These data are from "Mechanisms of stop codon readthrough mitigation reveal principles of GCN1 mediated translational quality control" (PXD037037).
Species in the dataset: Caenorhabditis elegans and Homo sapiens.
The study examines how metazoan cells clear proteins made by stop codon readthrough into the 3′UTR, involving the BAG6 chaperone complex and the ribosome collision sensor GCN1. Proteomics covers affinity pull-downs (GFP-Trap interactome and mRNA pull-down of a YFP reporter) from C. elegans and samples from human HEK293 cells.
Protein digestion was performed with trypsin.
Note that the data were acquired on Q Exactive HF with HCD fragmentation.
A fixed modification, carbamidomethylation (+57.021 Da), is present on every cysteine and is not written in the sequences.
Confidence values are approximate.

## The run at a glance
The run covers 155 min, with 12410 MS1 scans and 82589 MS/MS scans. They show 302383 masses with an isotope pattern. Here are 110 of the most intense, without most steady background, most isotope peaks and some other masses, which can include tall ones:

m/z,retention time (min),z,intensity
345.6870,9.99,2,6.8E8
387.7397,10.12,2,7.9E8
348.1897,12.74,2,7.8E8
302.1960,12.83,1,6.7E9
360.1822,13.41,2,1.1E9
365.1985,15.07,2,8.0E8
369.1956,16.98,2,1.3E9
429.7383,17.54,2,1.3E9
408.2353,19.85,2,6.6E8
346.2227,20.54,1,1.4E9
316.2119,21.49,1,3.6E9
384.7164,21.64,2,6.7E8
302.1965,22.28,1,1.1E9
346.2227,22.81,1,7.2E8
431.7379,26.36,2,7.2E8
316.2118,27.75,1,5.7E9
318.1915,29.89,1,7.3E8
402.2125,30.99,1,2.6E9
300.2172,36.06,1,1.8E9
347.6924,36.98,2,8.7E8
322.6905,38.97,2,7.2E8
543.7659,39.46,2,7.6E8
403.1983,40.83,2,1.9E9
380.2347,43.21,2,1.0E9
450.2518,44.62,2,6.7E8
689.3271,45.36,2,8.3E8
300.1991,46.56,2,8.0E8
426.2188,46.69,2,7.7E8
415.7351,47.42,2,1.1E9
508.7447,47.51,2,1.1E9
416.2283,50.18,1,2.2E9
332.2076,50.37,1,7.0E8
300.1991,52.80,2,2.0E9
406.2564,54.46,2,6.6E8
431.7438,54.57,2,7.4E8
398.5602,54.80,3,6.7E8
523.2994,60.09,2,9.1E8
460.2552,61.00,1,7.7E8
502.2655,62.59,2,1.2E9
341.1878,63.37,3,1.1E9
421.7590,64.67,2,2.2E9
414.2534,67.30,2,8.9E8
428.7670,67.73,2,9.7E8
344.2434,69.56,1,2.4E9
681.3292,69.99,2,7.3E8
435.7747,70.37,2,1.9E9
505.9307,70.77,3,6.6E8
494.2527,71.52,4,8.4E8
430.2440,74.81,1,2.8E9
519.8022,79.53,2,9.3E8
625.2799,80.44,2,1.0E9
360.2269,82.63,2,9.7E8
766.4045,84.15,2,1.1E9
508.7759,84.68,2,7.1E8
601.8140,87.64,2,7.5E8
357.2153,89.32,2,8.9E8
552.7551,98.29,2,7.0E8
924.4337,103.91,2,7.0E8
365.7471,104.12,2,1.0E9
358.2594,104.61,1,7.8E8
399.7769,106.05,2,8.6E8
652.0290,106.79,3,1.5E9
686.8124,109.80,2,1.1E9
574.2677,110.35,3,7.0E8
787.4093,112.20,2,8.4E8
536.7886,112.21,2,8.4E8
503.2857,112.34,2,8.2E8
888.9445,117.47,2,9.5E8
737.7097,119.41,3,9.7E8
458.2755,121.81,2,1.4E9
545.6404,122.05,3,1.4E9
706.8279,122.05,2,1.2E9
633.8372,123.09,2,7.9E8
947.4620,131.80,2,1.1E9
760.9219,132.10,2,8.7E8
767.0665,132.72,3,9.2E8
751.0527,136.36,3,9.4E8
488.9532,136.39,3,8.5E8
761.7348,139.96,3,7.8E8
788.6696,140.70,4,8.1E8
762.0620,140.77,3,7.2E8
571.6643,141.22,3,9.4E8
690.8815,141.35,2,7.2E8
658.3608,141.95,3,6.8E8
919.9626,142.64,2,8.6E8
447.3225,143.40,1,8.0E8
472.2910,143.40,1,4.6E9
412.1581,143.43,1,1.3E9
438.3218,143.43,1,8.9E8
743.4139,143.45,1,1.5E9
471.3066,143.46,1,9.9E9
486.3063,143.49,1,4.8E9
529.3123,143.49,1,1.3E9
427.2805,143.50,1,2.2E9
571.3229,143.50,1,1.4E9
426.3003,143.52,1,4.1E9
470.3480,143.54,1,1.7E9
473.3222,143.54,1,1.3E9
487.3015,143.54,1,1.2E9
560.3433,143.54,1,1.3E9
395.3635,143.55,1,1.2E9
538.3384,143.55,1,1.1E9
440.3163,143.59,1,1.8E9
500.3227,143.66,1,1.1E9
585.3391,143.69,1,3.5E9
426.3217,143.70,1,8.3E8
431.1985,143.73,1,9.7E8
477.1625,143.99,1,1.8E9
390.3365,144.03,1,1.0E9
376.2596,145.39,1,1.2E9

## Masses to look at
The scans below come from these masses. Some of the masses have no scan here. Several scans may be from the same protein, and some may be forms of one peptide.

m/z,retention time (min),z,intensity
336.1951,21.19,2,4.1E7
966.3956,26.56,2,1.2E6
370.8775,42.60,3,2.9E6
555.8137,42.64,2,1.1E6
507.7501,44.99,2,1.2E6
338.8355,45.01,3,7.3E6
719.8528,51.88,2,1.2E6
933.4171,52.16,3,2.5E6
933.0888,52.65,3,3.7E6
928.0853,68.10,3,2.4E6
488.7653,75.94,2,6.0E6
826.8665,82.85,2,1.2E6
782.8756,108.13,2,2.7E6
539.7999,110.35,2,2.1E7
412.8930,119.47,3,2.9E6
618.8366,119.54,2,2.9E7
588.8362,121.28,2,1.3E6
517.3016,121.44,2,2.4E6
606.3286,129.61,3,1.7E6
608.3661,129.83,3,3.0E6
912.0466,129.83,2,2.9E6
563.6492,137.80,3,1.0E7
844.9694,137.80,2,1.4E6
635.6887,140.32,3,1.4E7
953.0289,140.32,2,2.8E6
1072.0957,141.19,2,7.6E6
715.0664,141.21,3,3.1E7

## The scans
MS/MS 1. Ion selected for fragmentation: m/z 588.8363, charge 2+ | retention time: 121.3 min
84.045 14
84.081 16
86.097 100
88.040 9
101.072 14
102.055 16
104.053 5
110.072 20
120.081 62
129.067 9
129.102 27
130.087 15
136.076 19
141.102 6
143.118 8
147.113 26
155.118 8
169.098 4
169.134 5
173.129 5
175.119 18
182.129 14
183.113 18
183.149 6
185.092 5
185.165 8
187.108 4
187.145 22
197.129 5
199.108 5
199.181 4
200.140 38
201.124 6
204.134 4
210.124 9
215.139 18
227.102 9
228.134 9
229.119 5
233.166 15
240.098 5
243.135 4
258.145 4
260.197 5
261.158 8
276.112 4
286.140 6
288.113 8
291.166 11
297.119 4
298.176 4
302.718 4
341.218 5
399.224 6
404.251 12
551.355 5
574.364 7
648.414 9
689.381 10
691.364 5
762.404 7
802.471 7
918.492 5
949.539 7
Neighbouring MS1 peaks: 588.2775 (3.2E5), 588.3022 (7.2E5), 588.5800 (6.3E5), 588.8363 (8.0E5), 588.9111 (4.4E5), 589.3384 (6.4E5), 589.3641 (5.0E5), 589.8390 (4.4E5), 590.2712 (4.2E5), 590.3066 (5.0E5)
Identified fragments:
m/z 147.113: y1
m/z 291.166: y3
m/z 404.251: y4
m/z 574.364: y6
m/z 689.381: y7
m/z 802.471: y8
m/z 949.539: y9
m/z 228.134: b2
m/z 129.102: y1-H2O
m/z 130.087: y1-NH3
m/z 210.124: b2-H2O
m/z 101.072: a1
m/z 200.140: a2
m/z 201.124: internal ID-CO
m/z 229.119: internal ID
m/z 233.166: internal FI-CO
m/z 258.145: internal IGS
m/z 261.158: internal FI
m/z 286.140: internal IDG
m/z 341.218: internal GIIG
m/z 399.224: internal IDGI
m/z 84.045: imm Q-NH3
m/z 84.081: imm K-NH3
m/z 86.097: imm L/I
m/z 88.040: imm D
m/z 120.081: imm F
Proposed sequence: QVFIDGIIGSK
ID confidence: firm
From: Microtubule-actin cross-linking factor 1 (vab-10, A0A1N7SYP3)

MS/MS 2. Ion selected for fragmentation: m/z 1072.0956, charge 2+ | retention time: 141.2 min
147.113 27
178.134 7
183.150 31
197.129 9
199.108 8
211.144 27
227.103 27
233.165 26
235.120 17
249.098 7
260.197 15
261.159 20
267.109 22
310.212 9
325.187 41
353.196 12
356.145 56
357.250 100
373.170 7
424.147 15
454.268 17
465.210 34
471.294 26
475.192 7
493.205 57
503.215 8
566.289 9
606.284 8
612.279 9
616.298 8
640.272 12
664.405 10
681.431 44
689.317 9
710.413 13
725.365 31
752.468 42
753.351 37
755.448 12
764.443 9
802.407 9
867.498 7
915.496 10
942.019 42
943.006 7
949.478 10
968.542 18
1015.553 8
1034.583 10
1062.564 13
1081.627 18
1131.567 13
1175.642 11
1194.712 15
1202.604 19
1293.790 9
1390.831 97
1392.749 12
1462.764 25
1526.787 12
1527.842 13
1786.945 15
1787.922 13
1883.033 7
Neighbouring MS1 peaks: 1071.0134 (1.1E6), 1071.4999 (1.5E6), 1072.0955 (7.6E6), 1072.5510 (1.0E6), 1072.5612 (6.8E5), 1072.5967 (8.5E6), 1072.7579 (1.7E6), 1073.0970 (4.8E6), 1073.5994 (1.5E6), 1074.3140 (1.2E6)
Identified fragments:
m/z 147.113: y1
m/z 260.197: y2
m/z 357.250: y3
m/z 471.294: y4
m/z 681.431: y6
m/z 752.468: y7
m/z 867.498: y8
m/z 968.542: y9
m/z 1081.627: y10
m/z 1194.712: y11
m/z 1293.790: y12
m/z 1390.831: y13
m/z 764.443: y14++
m/z 1883.033: y17
m/z 942.019: y17++
m/z 1015.553: y18++
m/z 261.159: b2
m/z 616.298: b5
m/z 753.351: b6
m/z 949.478: b8
m/z 1062.564: b9
m/z 1175.642: b10
m/z 1462.764: b13
m/z 1786.945: b16
m/z 454.268: y4-NH3
m/z 664.405: y6-NH3
m/z 755.448: y14-H2O++
m/z 233.165: a2
m/z 725.365: a6
m/z 183.150: internal PL-CO
m/z 197.129: internal PV
m/z 199.108: internal PE-CO
m/z 211.144: internal PL
m/z 227.103: internal PE
m/z 235.120: internal HP
m/z 249.098: internal EH-H2O
m/z 267.109: internal EH
m/z 310.212: internal PVL
m/z 325.187: internal PLN
m/z 356.145: internal PEE
m/z 493.205: internal PEEH
m/z 503.215: internal FPEE
Proposed sequence: IFPEEHPVLLTDAPLNPLK
ID confidence: firm
From: Actin (arp-1, Q9NA98)

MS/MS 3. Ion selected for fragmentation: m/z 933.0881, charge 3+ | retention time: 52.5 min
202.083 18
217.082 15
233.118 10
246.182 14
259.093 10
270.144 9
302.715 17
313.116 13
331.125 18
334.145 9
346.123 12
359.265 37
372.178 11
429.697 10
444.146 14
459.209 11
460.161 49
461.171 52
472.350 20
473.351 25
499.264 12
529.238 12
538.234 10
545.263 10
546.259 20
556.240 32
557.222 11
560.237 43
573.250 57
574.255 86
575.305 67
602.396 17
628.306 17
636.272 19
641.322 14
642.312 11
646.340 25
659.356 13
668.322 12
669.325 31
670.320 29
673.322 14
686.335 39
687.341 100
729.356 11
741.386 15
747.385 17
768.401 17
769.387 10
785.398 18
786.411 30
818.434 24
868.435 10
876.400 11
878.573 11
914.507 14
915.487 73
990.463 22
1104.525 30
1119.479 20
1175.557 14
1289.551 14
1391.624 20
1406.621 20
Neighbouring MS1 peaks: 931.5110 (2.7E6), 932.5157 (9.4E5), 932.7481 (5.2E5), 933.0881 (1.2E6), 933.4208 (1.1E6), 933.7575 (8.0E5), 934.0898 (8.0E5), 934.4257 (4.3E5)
Identified fragments:
m/z 575.305: y5
m/z 646.340: y6
m/z 747.385: y7
m/z 818.434: y8
m/z 990.463: y10
m/z 1104.525: y11
m/z 1175.557: y12
m/z 1391.624: y14
m/z 499.264: b4
m/z 628.306: b5
m/z 729.356: b6
m/z 876.400: b7
m/z 1119.479: b9
m/z 560.237: b9++
m/z 1406.621: b12
m/z 429.697: b7-H2O++
m/z 1289.551: b11-H2O
m/z 270.144: internal TAP
m/z 313.116: internal NES-H2O
m/z 331.125: internal NES
m/z 346.123: internal DET
m/z 459.209: internal LDET
Proposed sequence: RNLDETM(ox)NESTVSEANGDATAPTTEK
ID confidence: firm
From: Putative H/ACA ribonucleoprotein complex subunit 2-like protein (Y48A6B.3, Q9XXD4)

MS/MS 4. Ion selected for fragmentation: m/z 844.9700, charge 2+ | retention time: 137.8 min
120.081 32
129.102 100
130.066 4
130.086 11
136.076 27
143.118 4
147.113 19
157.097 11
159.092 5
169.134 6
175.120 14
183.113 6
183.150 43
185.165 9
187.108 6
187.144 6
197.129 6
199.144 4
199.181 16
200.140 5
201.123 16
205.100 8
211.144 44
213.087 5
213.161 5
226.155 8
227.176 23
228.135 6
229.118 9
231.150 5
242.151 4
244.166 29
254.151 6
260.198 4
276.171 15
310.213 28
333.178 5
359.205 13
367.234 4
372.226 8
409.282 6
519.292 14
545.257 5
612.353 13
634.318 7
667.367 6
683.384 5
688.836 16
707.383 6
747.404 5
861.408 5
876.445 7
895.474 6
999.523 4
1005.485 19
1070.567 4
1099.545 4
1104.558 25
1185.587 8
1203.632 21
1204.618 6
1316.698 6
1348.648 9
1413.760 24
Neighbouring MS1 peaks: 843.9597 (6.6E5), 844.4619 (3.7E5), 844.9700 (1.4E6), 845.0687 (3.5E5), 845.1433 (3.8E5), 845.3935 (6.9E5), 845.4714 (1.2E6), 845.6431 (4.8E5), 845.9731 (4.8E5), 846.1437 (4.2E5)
Identified fragments:
m/z 147.113: y1
m/z 244.166: y2
m/z 372.226: y4
m/z 519.292: y5
m/z 634.318: y6
m/z 747.404: y7
m/z 876.445: y8
m/z 1005.485: y9
m/z 1104.558: y10
m/z 1203.632: y11
m/z 1316.698: y12
m/z 1413.760: y13
m/z 707.383: y13++
m/z 276.171: b2
m/z 129.102: y1-H2O
m/z 130.086: y1-NH3
m/z 226.155: y2-H2O
m/z 310.213: internal PIV
m/z 409.282: internal PIVV
m/z 667.367: internal PIVVEE
m/z 120.081: imm F
Proposed sequence: FKPIVVEELDFGAPK
ID confidence: firm
From: Calpain clp-4 (clp-4, Q8IAA9)

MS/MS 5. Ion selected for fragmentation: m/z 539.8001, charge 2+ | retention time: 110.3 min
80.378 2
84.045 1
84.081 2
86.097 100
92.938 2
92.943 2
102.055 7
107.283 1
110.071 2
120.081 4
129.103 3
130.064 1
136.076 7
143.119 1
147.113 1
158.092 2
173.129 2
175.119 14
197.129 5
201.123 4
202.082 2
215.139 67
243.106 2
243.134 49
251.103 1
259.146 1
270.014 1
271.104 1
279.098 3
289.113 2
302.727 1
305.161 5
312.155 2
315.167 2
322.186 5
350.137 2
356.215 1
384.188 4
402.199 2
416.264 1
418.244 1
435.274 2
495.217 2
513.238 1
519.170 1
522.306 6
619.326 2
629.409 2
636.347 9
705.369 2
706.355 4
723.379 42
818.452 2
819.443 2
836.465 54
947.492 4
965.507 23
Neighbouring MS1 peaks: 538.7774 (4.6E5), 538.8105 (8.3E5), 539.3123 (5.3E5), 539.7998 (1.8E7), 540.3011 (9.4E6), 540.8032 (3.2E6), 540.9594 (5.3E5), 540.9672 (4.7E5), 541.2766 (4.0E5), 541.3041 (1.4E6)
Identified fragments:
m/z 175.119: y1
m/z 322.186: y2
m/z 435.274: y3
m/z 522.306: y4
m/z 636.347: y5
m/z 723.379: y6
m/z 836.465: y7
m/z 965.507: y8
m/z 243.134: b2
m/z 356.215: b3
m/z 158.092: y1-NH3
m/z 305.161: y2-NH3
m/z 418.244: y3-NH3
m/z 619.326: y5-NH3
m/z 705.369: y6-H2O
m/z 706.355: y6-NH3
m/z 818.452: y7-H2O
m/z 819.443: y7-NH3
m/z 947.492: y8-H2O
m/z 215.139: a2
m/z 173.129: internal IS-CO
m/z 201.123: internal IS
m/z 202.082: internal SN
m/z 271.104: internal SNS-H2O
m/z 289.113: internal SNS
m/z 315.167: internal ISN
m/z 402.199: internal ISNS
m/z 84.045: imm E-H2O
m/z 86.097: imm L/I
m/z 102.055: imm E
m/z 120.081: imm F
Proposed sequence: IEISNSLFR
ID confidence: firm
From: Actin (arp-1, Q9NA98)

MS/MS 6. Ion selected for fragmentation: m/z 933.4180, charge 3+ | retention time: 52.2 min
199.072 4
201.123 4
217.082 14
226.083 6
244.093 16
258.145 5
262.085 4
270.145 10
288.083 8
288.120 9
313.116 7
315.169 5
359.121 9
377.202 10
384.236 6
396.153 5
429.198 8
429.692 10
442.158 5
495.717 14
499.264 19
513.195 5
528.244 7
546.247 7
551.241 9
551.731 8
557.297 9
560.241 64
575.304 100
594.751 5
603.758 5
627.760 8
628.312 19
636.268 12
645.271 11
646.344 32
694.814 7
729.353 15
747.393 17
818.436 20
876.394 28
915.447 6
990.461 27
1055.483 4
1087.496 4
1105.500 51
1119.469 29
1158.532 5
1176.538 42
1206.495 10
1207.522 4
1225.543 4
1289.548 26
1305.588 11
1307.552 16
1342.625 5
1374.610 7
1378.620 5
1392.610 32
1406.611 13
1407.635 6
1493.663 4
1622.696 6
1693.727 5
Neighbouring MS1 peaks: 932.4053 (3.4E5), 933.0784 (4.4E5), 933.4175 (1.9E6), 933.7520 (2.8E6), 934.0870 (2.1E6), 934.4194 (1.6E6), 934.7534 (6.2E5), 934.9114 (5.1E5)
Against scan 3, the neutral mass is about 0.99 Da heavier. Shared peaks include scan 3's b9, b9++, b12, y5, y6, y7, y8 and y10. Moved by the same mass: scan 3's y11 to 1105.500, y12 to 1176.538, y14 to 1392.610.
Identified fragments:
m/z 377.202: y3
m/z 575.304: y5
m/z 646.344: y6
m/z 747.393: y7
m/z 818.436: y8
m/z 990.461: y10
m/z 1105.500: y11
m/z 1176.538: y12
m/z 1305.588: y13
m/z 1392.610: y14
m/z 384.236: b3
m/z 499.264: b4
m/z 628.312: b5
m/z 729.353: b6
m/z 876.394: b7
m/z 495.717: b8++
m/z 1119.469: b9
m/z 560.241: b9++
m/z 1206.495: b10
m/z 603.758: b10++
m/z 1307.552: b11
m/z 1406.611: b12
m/z 1493.663: b13
m/z 1622.696: b14
m/z 1693.727: b15
m/z 258.145: y2-H2O
m/z 557.297: y5-H2O
m/z 915.447: y9-H2O
m/z 1087.496: y11-H2O
m/z 1158.532: y12-H2O
m/z 1374.610: y14-H2O
m/z 429.692: b7-H2O++
m/z 1055.483: b9-CH4SO
m/z 551.241: b9-H2O++
m/z 551.731: b9-NH3++
m/z 594.751: b10-H2O++
m/z 1289.548: b11-H2O
m/z 645.271: b11-H2O++
m/z 1342.625: b12-CH4SO
m/z 694.814: b12-H2O++
m/z 1378.620: a12
m/z 199.072: internal ES-H2O
m/z 201.123: internal TV
m/z 217.082: internal ES
m/z 226.083: internal NE-H2O
m/z 244.093: internal NE
m/z 262.085: internal M(ox)N
m/z 270.145: internal TAP
m/z 288.083: internal N(deam)GD
m/z 288.120: internal SEA
m/z 359.121: internal AN(deam)GD
m/z 429.198: internal PTTE
Proposed sequence: RNLDETM(ox)NESTVSEAN(deam)GDATAPTTEK
ID confidence: firm
From: Putative H/ACA ribonucleoprotein complex subunit 2-like protein (Y48A6B.3, Q9XXD4)

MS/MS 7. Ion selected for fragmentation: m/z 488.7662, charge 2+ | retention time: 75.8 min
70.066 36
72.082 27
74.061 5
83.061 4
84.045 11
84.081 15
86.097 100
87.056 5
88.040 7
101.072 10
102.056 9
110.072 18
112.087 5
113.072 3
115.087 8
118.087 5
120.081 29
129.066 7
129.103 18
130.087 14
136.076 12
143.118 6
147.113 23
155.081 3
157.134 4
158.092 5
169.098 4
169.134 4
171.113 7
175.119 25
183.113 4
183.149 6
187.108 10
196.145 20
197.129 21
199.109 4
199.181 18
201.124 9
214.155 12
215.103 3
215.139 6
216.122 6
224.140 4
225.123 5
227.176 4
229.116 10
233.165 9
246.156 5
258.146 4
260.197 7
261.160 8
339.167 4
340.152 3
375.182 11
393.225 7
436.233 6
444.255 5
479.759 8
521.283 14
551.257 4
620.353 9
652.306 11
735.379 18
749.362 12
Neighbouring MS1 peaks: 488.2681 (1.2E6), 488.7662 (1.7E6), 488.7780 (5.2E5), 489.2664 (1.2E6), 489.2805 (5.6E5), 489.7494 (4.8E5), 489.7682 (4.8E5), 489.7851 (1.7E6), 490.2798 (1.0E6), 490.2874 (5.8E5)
Identified fragments:
m/z 175.119: y1
m/z 246.156: y2
m/z 393.225: y3
m/z 521.283: y4
m/z 620.353: y5
m/z 735.379: y6
m/z 158.092: y1-NH3
m/z 224.140: b2-H2O
m/z 225.123: b2-NH3
m/z 339.167: b3-H2O
m/z 340.152: b3-NH3
m/z 101.072: a1
m/z 214.155: a2
m/z 479.759: parent-H2O++
m/z 72.082: imm V
m/z 84.045: imm Q-NH3
m/z 86.097: imm L/I
m/z 88.040: imm D
m/z 112.087: imm R-NH3
m/z 120.081: imm F
Proposed sequence: QIDVQFAR
ID confidence: firm
From: Calpain clp-4 (clp-4, Q8IAA9)

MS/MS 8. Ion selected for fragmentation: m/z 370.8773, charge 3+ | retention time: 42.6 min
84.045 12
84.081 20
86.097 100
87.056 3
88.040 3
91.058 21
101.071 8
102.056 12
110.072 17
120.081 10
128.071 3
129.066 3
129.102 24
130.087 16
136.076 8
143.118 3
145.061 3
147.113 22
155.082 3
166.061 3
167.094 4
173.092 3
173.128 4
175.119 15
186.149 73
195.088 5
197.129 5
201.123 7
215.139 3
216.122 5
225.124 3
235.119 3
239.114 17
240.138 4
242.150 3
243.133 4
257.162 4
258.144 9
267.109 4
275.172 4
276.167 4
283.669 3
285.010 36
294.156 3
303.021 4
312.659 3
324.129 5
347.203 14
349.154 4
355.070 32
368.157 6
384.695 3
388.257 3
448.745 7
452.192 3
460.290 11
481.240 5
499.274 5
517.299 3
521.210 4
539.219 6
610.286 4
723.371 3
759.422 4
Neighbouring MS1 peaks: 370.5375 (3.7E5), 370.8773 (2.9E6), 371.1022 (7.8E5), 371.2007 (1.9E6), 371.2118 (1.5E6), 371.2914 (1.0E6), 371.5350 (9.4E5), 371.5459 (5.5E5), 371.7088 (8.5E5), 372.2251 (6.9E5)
Identified fragments:
m/z 147.113: y1
m/z 275.172: y2
m/z 388.257: y3
m/z 517.299: y4
m/z 759.422: y6
m/z 448.745: y7++
m/z 499.274: y8++
m/z 215.139: b2
m/z 481.240: b4
m/z 723.371: b6
m/z 129.102: y1-H2O
m/z 130.087: y1-NH3
m/z 257.162: y2-H2O
m/z 258.144: y2-NH3
m/z 197.129: b2-H2O
m/z 368.157: internal THE
m/z 84.045: imm E-H2O
m/z 84.081: imm K-NH3
m/z 86.097: imm L/I
m/z 101.071: imm Q
m/z 102.056: imm E
m/z 110.072: imm H
Proposed sequence: ITHEIELQK
ID confidence: firm
From: Microtubule-actin cross-linking factor 1 (vab-10, A0A1N7SYP3)

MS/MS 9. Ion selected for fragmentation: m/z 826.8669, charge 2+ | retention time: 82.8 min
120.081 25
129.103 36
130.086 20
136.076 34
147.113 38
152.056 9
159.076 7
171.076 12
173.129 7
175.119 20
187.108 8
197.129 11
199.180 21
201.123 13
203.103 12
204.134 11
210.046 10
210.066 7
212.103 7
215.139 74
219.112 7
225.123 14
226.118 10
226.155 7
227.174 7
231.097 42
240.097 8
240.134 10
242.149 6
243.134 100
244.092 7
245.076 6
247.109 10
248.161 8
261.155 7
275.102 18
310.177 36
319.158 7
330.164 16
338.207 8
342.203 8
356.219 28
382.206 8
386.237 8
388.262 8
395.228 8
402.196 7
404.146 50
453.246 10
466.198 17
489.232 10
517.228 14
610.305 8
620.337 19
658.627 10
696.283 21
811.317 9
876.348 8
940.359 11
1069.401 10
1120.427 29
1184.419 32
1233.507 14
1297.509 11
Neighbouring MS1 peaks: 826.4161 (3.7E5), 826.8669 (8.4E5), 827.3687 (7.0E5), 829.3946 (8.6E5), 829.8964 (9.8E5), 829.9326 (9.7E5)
Identified fragments:
m/z 147.113: y1
m/z 204.134: y2
m/z 319.158: y3
m/z 466.198: y4
m/z 696.283: y6
m/z 811.317: y7
m/z 940.359: y8
m/z 1069.401: y9
m/z 1184.419: y10
m/z 1297.509: y11
m/z 243.134: b2
m/z 356.219: b3
m/z 129.103: y1-H2O
m/z 130.086: y1-NH3
m/z 187.108: y2-NH3
m/z 402.196: y4-CH4SO
m/z 1120.427: y10-CH4SO
m/z 1233.507: y11-CH4SO
m/z 225.123: b2-H2O
m/z 338.207: b3-H2O
m/z 215.139: a2
m/z 342.203: internal LID
Proposed sequence: ELLIDEEDTEM(ox)DGK
ID confidence: firm
From: Differentially expressed in FDCP 8 homolog (F20H11.1, O01738)

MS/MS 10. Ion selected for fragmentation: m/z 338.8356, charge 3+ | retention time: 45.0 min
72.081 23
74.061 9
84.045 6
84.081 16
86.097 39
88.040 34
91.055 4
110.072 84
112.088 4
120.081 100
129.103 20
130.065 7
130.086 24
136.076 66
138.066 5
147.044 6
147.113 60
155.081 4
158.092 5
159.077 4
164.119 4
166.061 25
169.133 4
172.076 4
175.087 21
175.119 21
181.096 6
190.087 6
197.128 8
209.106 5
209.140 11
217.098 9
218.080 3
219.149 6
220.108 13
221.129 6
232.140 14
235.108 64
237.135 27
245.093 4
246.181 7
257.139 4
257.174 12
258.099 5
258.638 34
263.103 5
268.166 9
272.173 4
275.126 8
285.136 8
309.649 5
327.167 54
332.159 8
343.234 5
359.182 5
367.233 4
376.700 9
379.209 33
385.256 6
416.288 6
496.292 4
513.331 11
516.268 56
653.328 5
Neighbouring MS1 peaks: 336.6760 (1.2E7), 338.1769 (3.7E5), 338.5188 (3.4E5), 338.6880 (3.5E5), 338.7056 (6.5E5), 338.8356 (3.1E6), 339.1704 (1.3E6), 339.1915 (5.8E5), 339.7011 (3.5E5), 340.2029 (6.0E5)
Identified fragments:
m/z 175.119: y1
m/z 232.140: y2
m/z 379.209: y3
m/z 516.268: y4
m/z 258.638: y4++
m/z 653.328: y5
m/z 327.167: y5++
m/z 376.700: y6++
m/z 263.103: b2
m/z 158.092: y1-NH3
m/z 245.093: b2-H2O
m/z 88.040: a1
m/z 235.108: a2
m/z 209.140: internal VH-CO
m/z 237.135: internal VH
m/z 257.139: internal HF-CO
m/z 275.126: internal HH
m/z 285.136: internal HF
m/z 72.081: imm V
m/z 110.072: imm H
m/z 112.088: imm R-NH3
m/z 120.081: imm F
Proposed sequence: DFVHHFGR
ID confidence: firm
From: Calpain clp-4 (clp-4, Q8IAA9)

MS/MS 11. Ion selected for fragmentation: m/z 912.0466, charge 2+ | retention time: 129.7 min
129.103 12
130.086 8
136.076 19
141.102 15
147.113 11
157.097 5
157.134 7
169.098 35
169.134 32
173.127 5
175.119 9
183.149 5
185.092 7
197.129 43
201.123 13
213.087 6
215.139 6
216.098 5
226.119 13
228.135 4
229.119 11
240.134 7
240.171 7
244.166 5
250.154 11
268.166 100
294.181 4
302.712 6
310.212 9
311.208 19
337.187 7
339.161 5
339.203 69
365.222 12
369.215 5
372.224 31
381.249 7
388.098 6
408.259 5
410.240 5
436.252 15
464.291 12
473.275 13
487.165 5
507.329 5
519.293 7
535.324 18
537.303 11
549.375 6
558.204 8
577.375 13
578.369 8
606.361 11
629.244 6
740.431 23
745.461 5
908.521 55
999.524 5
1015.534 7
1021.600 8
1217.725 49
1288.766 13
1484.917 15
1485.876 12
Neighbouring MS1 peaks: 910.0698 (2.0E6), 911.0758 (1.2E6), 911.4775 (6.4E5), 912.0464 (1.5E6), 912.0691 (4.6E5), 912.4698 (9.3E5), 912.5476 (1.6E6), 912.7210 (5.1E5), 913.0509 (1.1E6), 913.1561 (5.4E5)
Identified fragments:
m/z 147.113: y1
m/z 372.224: y3
m/z 473.275: y4
m/z 740.431: y7
m/z 908.521: y9
m/z 1021.600: y10
m/z 1217.725: y12
m/z 1288.766: y13
m/z 169.098: b2
m/z 268.166: b3
m/z 339.203: b4
m/z 436.252: b5
m/z 535.324: b6
m/z 606.361: b7
m/z 129.103: y1-H2O
m/z 130.086: y1-NH3
m/z 250.154: b3-H2O
m/z 141.102: a2
m/z 240.171: a3
m/z 311.208: a4
m/z 408.259: a5
m/z 507.329: a6
m/z 578.369: a7
m/z 169.134: internal PV-CO
m/z 173.127: internal VT-CO
m/z 197.129: internal PV
m/z 201.123: internal VT
m/z 226.119: internal PQ
m/z 240.134: internal APA
m/z 310.212: internal PVI
m/z 337.187: internal PAPA
m/z 369.215: internal PAVT
m/z 381.249: internal APVI
m/z 537.303: internal PAPAVT
m/z 577.375: internal PVAPVI
Proposed sequence: APVAPVAPVIPAPAVTPQK
ID confidence: firm
From: Calpain clp-4 (clp-4, Q8IAA9)

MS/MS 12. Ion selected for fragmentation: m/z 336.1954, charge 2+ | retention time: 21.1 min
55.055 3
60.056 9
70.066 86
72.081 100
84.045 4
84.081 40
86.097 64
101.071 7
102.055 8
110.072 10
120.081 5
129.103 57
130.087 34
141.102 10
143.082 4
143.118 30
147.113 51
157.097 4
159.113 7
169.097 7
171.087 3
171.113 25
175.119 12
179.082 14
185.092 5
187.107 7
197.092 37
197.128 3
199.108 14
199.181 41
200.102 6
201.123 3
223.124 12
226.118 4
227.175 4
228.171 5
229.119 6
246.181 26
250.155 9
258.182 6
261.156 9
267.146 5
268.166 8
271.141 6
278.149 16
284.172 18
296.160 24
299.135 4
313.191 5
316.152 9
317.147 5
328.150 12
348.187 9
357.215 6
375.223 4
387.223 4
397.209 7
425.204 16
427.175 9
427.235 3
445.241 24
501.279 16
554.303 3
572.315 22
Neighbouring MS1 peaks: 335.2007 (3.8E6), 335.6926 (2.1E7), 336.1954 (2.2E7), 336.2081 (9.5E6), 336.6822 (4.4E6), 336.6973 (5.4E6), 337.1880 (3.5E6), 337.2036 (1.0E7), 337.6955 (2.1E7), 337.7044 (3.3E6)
Identified fragments:
m/z 175.119: y1
m/z 501.279: y5
m/z 572.315: y6
m/z 171.113: b2
m/z 268.166: b3
m/z 554.303: y6-H2O
m/z 278.149: y6-NH3++
m/z 250.155: b3-H2O
m/z 143.118: a2
m/z 70.066: imm P
m/z 72.081: imm V
Proposed sequence: VAPTGAR
ID confidence: tentative
From: ATP-dependent RNA helicase (mel-46, G5ED26), if the peptide is right

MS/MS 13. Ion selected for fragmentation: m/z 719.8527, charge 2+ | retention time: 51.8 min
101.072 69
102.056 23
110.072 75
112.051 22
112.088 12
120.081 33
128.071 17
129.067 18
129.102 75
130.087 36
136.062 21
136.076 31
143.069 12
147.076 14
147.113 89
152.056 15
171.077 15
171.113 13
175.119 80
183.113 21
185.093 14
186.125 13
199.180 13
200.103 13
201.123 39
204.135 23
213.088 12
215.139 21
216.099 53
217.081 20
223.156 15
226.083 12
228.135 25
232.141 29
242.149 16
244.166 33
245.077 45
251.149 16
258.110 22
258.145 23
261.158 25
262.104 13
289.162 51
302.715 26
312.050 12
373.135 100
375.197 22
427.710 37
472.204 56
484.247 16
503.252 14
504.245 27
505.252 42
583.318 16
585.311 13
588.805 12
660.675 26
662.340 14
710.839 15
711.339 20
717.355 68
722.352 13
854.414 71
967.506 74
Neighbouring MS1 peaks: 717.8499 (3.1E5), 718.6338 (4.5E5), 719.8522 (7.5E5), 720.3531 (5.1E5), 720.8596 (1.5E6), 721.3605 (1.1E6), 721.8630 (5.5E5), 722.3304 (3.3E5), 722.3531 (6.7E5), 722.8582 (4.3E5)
Identified fragments:
m/z 175.119: y1
m/z 289.162: y2
m/z 717.355: y6
m/z 854.414: y7
m/z 427.710: y7++
m/z 967.506: y8
m/z 484.247: y8++
m/z 662.340: y11++
m/z 245.077: b2
m/z 373.135: b3
m/z 472.204: b4
m/z 722.352: b6
m/z 588.805: y10-H2O++
m/z 217.081: a2
m/z 710.839: parent-H2O++
m/z 711.339: parent-NH3++
m/z 101.072: imm Q
m/z 102.056: imm E
m/z 110.072: imm H
m/z 112.088: imm R-NH3
Proposed sequence: DEQVLHGEIENR
ID confidence: firm
From: Microtubule-actin cross-linking factor 1 (vab-10, A0A1N7SYP3)

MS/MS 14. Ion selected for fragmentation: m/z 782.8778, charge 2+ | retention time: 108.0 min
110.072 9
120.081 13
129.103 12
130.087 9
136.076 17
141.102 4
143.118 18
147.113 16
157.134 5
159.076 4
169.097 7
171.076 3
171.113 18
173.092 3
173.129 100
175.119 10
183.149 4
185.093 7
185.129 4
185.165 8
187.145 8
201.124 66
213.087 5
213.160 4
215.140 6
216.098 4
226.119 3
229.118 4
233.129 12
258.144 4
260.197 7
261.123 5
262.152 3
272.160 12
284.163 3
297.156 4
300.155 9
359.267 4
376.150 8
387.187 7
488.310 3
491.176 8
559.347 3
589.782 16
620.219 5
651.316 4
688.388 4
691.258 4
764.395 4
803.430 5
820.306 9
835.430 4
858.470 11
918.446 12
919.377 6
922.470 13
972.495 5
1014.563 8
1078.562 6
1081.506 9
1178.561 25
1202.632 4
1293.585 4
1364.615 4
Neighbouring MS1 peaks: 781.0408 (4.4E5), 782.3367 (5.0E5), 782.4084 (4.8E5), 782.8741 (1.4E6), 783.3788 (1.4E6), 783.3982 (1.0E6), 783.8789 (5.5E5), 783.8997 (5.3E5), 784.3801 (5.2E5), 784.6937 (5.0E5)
Identified fragments:
m/z 147.113: y1
m/z 260.197: y2
m/z 359.267: y3
m/z 488.310: y4
m/z 559.347: y5
m/z 688.388: y6
m/z 918.446: y8
m/z 1081.506: y9
m/z 1178.561: y10
m/z 589.782: y10++
m/z 1293.585: y11
m/z 1364.615: y12
m/z 201.124: b2
m/z 272.160: b3
m/z 387.187: b4
m/z 129.103: y1-H2O
m/z 130.087: y1-NH3
m/z 173.129: a2
m/z 157.134: internal LA-CO
m/z 185.093: internal DP-CO
m/z 185.129: internal LA
m/z 185.165: internal VL-CO
m/z 213.087: internal DP
m/z 213.160: internal VL
m/z 229.118: internal EV
m/z 233.129: internal PY-CO
m/z 261.123: internal PY
m/z 300.155: internal LAD
m/z 376.150: internal DPY
m/z 491.176: internal DPYD
m/z 620.219: internal PYDDE
m/z 691.258: internal PYDDEA
m/z 136.076: imm Y
Proposed sequence: SLADPYDDEAEVLK
ID confidence: firm
From: Nuclear export mediator factor NEMF (CELE_Y82E9BR.18, Q9BKR5)

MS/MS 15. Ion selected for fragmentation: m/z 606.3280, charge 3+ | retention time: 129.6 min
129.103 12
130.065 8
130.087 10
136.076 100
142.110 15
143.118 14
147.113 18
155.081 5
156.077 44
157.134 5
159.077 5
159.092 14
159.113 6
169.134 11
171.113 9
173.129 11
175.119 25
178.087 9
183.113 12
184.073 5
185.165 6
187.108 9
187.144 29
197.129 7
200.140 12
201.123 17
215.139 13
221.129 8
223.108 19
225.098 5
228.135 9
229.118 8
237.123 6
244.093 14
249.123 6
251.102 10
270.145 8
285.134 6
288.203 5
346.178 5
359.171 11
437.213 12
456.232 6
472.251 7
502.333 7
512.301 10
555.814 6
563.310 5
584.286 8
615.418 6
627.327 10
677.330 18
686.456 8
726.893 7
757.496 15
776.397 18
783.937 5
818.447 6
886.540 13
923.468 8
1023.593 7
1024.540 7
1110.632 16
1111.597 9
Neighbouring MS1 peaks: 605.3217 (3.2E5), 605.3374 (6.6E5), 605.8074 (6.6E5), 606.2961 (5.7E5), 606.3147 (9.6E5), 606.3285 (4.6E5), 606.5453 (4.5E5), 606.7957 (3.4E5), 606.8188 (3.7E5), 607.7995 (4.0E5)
Identified fragments:
m/z 175.119: y1
m/z 288.203: y2
m/z 502.333: y4
m/z 615.418: y5
m/z 686.456: y6
m/z 757.496: y7
m/z 886.540: y8
m/z 1023.593: y9
m/z 512.301: y9++
m/z 1110.632: y10
m/z 555.814: y10++
m/z 726.893: y13++
m/z 251.102: b2
m/z 346.178: b3-H2O
m/z 223.108: a2
m/z 136.076: imm Y
Proposed sequence: YSLNEVSHEAAITLIR selected as M+1
ID confidence: firm
From: Ribonuclease H2 subunit A (rnh-2, Q9U6P6)

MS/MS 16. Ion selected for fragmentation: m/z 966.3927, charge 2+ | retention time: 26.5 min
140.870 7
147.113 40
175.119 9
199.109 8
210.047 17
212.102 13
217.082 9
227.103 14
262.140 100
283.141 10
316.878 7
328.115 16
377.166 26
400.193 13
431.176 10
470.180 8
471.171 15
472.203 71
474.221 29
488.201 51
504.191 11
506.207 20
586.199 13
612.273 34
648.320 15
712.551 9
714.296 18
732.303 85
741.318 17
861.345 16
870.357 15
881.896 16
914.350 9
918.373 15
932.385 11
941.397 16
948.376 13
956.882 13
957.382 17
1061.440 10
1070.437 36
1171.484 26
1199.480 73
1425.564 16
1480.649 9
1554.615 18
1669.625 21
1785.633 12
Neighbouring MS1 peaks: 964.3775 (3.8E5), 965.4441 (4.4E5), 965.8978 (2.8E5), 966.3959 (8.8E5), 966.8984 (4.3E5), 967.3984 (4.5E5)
Identified fragments:
m/z 147.113: y1
m/z 262.140: y2
m/z 377.166: y3
m/z 506.207: y4
m/z 732.303: y6
m/z 861.345: y7
m/z 400.193: b3
m/z 612.273: b5
m/z 741.318: b6
m/z 870.357: b7
m/z 941.397: b8
m/z 1070.437: b9
m/z 1199.480: b10
m/z 1425.564: b12
m/z 1554.615: b13
m/z 488.201: y4-H2O
m/z 714.296: y6-H2O
m/z 1171.484: a10
m/z 956.882: parent-H2O++
m/z 957.382: parent-NH3++
m/z 199.109: internal EP-CO
m/z 212.102: internal NP
m/z 227.103: internal EP
m/z 471.171: internal PDEE
m/z 586.199: internal PEEDD
Proposed sequence: RENPDEEAEEPEEDDK selected as M+1
ID confidence: firm
From: Nuclear export mediator factor NEMF (CELE_Y82E9BR.18, Q9BKR5)

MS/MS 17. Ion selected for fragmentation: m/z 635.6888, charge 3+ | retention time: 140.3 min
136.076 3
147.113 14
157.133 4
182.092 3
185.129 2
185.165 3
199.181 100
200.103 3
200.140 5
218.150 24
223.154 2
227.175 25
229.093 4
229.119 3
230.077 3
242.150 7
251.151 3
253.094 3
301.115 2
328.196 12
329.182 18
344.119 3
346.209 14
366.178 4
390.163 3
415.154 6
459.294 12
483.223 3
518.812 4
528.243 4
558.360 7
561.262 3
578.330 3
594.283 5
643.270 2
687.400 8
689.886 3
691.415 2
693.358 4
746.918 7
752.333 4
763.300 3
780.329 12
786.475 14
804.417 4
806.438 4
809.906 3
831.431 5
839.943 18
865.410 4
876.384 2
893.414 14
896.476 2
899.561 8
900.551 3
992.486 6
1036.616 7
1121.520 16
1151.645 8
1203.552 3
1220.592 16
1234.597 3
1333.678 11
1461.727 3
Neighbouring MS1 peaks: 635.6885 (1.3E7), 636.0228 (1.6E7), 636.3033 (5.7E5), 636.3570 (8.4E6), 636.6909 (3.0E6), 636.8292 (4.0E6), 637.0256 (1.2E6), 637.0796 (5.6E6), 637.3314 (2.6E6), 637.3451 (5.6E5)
Identified fragments:
m/z 147.113: y1
m/z 218.150: y2
m/z 346.209: y3
m/z 459.294: y4
m/z 558.360: y5
m/z 687.400: y6
m/z 786.475: y7
m/z 899.561: y8
m/z 1036.616: y9
m/z 518.812: y9++
m/z 1151.645: y10
m/z 689.886: y12++
m/z 746.918: y13++
m/z 804.417: y14++
m/z 839.943: y15++
m/z 896.476: y16++
m/z 227.175: b2
m/z 200.140: y2-H2O
m/z 328.196: y3-H2O
m/z 329.182: y3-NH3
m/z 831.431: y15-NH3++
m/z 199.181: a2
m/z 157.133: internal IA-CO
m/z 185.129: internal IA
m/z 200.103: internal QA
m/z 223.154: internal HI-CO
m/z 229.093: internal NN
m/z 229.119: internal LD
m/z 230.077: internal DN
m/z 242.150: internal IQ
m/z 251.151: internal HI
m/z 253.094: internal DH
m/z 301.115: internal ADN
m/z 344.119: internal DNN
m/z 366.178: internal LDH
m/z 415.154: internal ADNN
Proposed sequence: IIADNNLDHIVEVIQAK
ID confidence: firm
From: Protein arginine N-methyltransferase 1 (prmt-1, Q9U2X0)

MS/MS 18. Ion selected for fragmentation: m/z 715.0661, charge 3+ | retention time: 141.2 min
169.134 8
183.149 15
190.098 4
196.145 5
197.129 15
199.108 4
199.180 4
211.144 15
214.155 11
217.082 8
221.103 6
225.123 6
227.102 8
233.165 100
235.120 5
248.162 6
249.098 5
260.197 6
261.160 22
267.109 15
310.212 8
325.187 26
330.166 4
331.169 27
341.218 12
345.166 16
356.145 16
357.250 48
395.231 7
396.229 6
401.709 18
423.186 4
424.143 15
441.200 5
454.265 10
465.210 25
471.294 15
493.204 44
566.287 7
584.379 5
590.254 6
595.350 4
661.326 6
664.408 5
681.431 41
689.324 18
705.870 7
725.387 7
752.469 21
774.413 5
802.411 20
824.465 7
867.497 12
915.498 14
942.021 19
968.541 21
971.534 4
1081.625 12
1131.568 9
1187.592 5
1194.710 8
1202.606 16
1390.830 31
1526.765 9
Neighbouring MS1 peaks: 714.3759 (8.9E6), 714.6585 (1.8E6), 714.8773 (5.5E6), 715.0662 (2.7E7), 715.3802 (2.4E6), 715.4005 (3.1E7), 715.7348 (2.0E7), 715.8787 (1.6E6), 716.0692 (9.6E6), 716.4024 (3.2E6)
Same neutral mass as scan 2, in a different charge state and at about the same time. The peaks in common include that scan's y6, y7, y8, y9, y10, y11, y13 and y17++.
Identified fragments:
m/z 260.197: y2
m/z 357.250: y3
m/z 471.294: y4
m/z 584.379: y5
m/z 681.431: y6
m/z 341.218: y6++
m/z 752.469: y7
m/z 867.497: y8
m/z 968.541: y9
m/z 1081.625: y10
m/z 1194.710: y11
m/z 1390.830: y13
m/z 942.021: y17++
m/z 261.160: b2
m/z 454.265: y4-NH3
m/z 664.408: y6-NH3
m/z 233.165: a2
m/z 169.134: internal PV-CO
m/z 183.149: internal PL-CO
m/z 197.129: internal PV
m/z 199.108: internal PE-CO
m/z 211.144: internal PL
m/z 217.082: internal TD
m/z 227.102: internal PE
m/z 235.120: internal HP
m/z 249.098: internal EH-H2O
m/z 267.109: internal EH
m/z 310.212: internal PVL
m/z 325.187: internal PLN
m/z 330.166: internal LTD
m/z 356.145: internal PEE
m/z 493.204: internal PEEH
m/z 590.254: internal PEEHP
m/z 689.324: internal PEEHPV
Proposed sequence: IFPEEHPVLLTDAPLNPLK
ID confidence: firm
From: Actin (arp-1, Q9NA98)

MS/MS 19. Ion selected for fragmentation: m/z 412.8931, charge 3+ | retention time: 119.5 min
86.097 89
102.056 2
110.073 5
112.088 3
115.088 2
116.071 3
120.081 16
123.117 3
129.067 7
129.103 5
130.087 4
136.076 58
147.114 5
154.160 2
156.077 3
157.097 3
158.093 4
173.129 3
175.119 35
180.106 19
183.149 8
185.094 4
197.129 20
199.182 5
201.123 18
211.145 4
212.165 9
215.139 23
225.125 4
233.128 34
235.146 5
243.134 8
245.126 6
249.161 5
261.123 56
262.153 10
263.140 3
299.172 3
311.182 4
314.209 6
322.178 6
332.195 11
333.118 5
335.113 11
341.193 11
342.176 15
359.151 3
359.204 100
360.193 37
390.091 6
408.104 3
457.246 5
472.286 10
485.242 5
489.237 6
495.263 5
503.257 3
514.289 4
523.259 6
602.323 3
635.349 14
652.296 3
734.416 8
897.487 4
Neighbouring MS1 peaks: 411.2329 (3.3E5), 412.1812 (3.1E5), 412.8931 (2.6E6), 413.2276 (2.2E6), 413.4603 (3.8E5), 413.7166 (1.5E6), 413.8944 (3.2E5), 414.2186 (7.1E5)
Identified fragments:
m/z 175.119: y1
m/z 262.153: y2
m/z 359.204: y3
m/z 180.106: y3++
m/z 472.286: y4
m/z 635.349: y5
m/z 734.416: y6
m/z 897.487: y7
m/z 243.134: b2
m/z 503.257: b4
m/z 602.323: b5
m/z 158.093: y1-NH3
m/z 245.126: y2-NH3
m/z 341.193: y3-H2O
m/z 342.176: y3-NH3
m/z 225.125: b2-H2O
m/z 322.178: b3-H2O
m/z 485.242: b4-H2O
m/z 102.056: a1
m/z 215.139: a2
m/z 157.097: internal PS-CO
m/z 183.149: internal IP-CO
m/z 185.094: internal PS
m/z 211.145: internal IP
m/z 233.128: internal PY-CO
m/z 235.146: internal YV-CO
m/z 261.123: internal PY
m/z 263.140: internal YV
m/z 360.193: internal PYV
m/z 523.259: internal PYVY
m/z 86.097: imm L/I
m/z 112.088: imm R-NH3
m/z 136.076: imm Y
Proposed sequence: EIPYVYIPSR
ID confidence: firm
From: Putative H/ACA ribonucleoprotein complex subunit 2-like protein (Y48A6B.3, Q9XXD4)

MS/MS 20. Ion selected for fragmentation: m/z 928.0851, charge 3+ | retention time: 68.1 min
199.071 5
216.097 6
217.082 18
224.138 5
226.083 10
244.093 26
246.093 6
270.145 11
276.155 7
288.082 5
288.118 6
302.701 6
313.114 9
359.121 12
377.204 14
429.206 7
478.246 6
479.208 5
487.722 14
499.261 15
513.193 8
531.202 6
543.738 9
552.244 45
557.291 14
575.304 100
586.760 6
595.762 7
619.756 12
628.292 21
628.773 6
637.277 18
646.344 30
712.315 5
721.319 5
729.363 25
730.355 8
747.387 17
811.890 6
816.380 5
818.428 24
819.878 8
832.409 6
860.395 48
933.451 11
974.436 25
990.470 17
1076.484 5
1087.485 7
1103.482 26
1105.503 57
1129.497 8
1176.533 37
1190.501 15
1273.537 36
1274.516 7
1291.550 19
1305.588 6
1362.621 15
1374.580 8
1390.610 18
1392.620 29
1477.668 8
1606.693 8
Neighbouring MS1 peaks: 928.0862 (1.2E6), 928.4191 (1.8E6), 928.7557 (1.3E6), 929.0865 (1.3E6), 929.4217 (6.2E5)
Compared with scan 6, this peptide measures about 16.00 Da lighter. Recurring here: scan 6's y6, y7, y8, y10, y11, y12, y13 and y14. Moved by the same mass, divided by the ion's charge: that scan's b7 to 860.395, b8++ to 487.722, b9 to 1103.482, b9++ to 552.244, b10 to 1190.501.
Identified fragments:
m/z 276.155: y2
m/z 377.204: y3
m/z 478.246: y4
m/z 575.304: y5
m/z 646.344: y6
m/z 747.387: y7
m/z 818.428: y8
m/z 933.451: y9
m/z 990.470: y10
m/z 1105.503: y11
m/z 1176.533: y12
m/z 1305.588: y13
m/z 1392.620: y14
m/z 499.261: b4
m/z 628.292: b5
m/z 729.363: b6
m/z 860.395: b7
m/z 974.436: b8
m/z 487.722: b8++
m/z 1103.482: b9
m/z 552.244: b9++
m/z 1190.501: b10
m/z 595.762: b10++
m/z 1291.550: b11
m/z 1390.610: b12
m/z 1477.668: b13
m/z 1606.693: b14
m/z 557.291: y5-H2O
m/z 730.355: y7-NH3
m/z 1087.485: y11-H2O
m/z 1374.580: y14-H2O
m/z 712.315: b6-NH3
m/z 479.208: b8-NH3++
m/z 543.738: b9-NH3++
m/z 586.760: b10-H2O++
m/z 1273.537: b11-H2O
m/z 1274.516: b11-NH3
m/z 637.277: b11-H2O++
m/z 199.071: internal ES-H2O
m/z 216.097: internal NE-CO
m/z 217.082: internal ES
m/z 226.083: internal NE-H2O
m/z 244.093: internal NE
m/z 246.093: internal MN
m/z 270.145: internal TAP
m/z 288.082: internal N(deam)GD
m/z 288.118: internal SEA
m/z 359.121: internal AN(deam)GD
Proposed sequence: RNLDETMNESTVSEAN(deam)GDATAPTTEK
ID confidence: firm
From: Putative H/ACA ribonucleoprotein complex subunit 2-like protein (Y48A6B.3, Q9XXD4)

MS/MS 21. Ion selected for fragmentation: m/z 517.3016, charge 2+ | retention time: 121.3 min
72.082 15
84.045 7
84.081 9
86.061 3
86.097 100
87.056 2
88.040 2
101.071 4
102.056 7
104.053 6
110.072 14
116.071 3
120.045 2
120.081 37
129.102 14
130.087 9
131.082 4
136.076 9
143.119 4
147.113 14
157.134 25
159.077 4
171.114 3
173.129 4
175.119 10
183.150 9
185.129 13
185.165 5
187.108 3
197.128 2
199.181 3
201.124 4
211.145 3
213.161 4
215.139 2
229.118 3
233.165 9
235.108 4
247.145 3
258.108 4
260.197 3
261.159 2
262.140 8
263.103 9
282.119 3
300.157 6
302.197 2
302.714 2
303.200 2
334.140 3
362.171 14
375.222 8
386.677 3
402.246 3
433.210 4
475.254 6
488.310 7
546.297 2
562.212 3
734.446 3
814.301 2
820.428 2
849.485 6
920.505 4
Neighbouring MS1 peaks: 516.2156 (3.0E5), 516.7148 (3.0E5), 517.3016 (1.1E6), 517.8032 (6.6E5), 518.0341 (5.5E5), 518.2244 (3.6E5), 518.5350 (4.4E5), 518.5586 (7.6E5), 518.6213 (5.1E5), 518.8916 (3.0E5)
Identified fragments:
m/z 147.113: y1
m/z 262.140: y2
m/z 375.222: y3
m/z 488.310: y4
m/z 734.446: y6
m/z 849.485: y7
m/z 920.505: y8
m/z 185.129: b2
m/z 300.157: b3
m/z 546.297: b5
m/z 129.102: y1-H2O
m/z 130.087: y1-NH3
m/z 157.134: a2
m/z 185.165: internal VL-CO
m/z 201.124: internal ID-CO
m/z 213.161: internal VL
m/z 229.118: internal ID
m/z 235.108: internal DF-CO
m/z 247.145: internal FV
m/z 263.103: internal DF
m/z 334.140: internal ADF
m/z 362.171: internal DFV
m/z 433.210: internal ADFV
m/z 475.254: internal DFVL
m/z 72.082: imm V
m/z 84.081: imm K-NH3
m/z 86.097: imm L/I
m/z 88.040: imm D
m/z 120.081: imm F
Proposed sequence: LADFVLIDK
ID confidence: firm
From: N-acetylglucosamine-6-phosphate deacetylase (F59B2.3, P34480)

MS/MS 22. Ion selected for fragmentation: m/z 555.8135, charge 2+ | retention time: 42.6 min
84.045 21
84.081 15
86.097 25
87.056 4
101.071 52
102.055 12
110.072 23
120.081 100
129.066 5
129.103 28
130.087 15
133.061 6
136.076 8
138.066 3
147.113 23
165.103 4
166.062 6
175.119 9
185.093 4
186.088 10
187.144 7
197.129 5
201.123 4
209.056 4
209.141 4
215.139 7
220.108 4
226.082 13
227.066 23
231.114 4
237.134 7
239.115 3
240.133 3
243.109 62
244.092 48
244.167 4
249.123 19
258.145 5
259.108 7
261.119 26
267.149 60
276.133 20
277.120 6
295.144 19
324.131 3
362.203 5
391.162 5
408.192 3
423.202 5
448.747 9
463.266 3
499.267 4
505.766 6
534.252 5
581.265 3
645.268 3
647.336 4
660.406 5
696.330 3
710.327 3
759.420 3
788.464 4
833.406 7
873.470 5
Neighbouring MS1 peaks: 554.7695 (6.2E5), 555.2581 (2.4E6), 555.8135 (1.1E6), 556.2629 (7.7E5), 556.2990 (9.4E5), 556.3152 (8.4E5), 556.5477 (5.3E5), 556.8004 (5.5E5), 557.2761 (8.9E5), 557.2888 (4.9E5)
The same neutral mass as scan 8, in a different charge state and at about the same time. The peaks in common include scan 8's b2, y1, y6, y7++ and y8++.
Identified fragments:
m/z 147.113: y1
m/z 759.420: y6
m/z 448.747: y7++
m/z 499.267: y8++
m/z 215.139: b2
m/z 129.103: y1-H2O
m/z 130.087: y1-NH3
m/z 258.145: y2-NH3
m/z 197.129: b2-H2O
m/z 187.144: a2
m/z 84.045: imm E-H2O
m/z 84.081: imm K-NH3
m/z 86.097: imm L/I
m/z 101.071: imm Q
m/z 102.055: imm E
m/z 110.072: imm H
Proposed sequence: ITHEIELQK
ID confidence: good
From: Microtubule-actin cross-linking factor 1 (vab-10, A0A1N7SYP3)

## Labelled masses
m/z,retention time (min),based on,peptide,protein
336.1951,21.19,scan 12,VAPTGAR (only a guess),"mel-46, if the peptide is right"
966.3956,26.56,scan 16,RENPDEEAEEPEEDDK selected as M+1,Nuclear export mediator factor NEMF (Q9BKR5)
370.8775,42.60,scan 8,ITHEIELQK,vab-10
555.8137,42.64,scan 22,ITHEIELQK,vab-10
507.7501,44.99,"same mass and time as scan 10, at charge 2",DFVHHFGR,clp-4
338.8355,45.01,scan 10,DFVHHFGR,clp-4
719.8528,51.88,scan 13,DEQVLHGEIENR,vab-10
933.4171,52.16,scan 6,RNLDETM(ox)NESTVSEAN(deam)GDATAPTTEK,Y48A6B.3
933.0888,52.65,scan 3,RNLDETM(ox)NESTVSEANGDATAPTTEK,Y48A6B.3
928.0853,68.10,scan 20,RNLDETMNESTVSEAN(deam)GDATAPTTEK,Y48A6B.3
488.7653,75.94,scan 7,QIDVQFAR,clp-4
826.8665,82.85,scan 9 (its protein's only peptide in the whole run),ELLIDEEDTEM(ox)DGK,F20H11.1 (rests on one peptide)
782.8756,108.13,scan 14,SLADPYDDEAEVLK,Nuclear export mediator factor NEMF (Q9BKR5)
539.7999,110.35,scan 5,IEISNSLFR,arp-1
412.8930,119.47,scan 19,EIPYVYIPSR,Y48A6B.3
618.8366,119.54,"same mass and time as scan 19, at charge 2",EIPYVYIPSR,Y48A6B.3
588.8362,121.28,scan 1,QVFIDGIIGSK,vab-10
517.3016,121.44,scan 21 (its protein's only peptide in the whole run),LADFVLIDK,F59B2.3 (rests on one peptide)
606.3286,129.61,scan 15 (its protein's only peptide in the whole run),YSLNEVSHEAAITLIR selected as M+1,rnh-2 (rests on one peptide)
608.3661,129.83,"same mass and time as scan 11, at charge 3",APVAPVAPVIPAPAVTPQK,clp-4
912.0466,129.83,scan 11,APVAPVAPVIPAPAVTPQK,clp-4
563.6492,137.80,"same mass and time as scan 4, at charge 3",FKPIVVEELDFGAPK,clp-4
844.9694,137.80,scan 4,FKPIVVEELDFGAPK,clp-4
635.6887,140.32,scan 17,IIADNNLDHIVEVIQAK,prmt-1
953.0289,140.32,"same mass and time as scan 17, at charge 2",IIADNNLDHIVEVIQAK,prmt-1
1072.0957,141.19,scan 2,IFPEEHPVLLTDAPLNPLK,arp-1
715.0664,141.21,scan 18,IFPEEHPVLLTDAPLNPLK,arp-1

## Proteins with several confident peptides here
- Scans 1, 8, 13 and 22: 3 peptides of Microtubule-actin cross-linking factor 1 (vab-10, A0A1N7SYP3). These scans cover residues 1877-1888, 4779-4789 and 4838-4846 of its 5059 residues.
- Scans 2, 5 and 18: 2 peptides of Actin (arp-1, Q9NA98). These scans cover residues 100-118 and 247-255 of its 374 residues.
- Scans 3, 6, 19 and 20: 2 peptides of Putative H/ACA ribonucleoprotein complex subunit 2-like protein (Y48A6B.3, Q9XXD4). These scans cover residues 4-29 and 111-120 of its 163 residues.
- Scans 4, 7, 10 and 11: 4 peptides of Calpain clp-4 (clp-4, Q8IAA9). These scans cover residues 108-115, 167-181, 190-208 and 505-512 of its 716 residues.
- Scans 14 and 16: 2 peptides of Nuclear export mediator factor NEMF (CELE_Y82E9BR.18, Q9BKR5). These scans cover residues 411-424 and 804-819 of its 921 residues.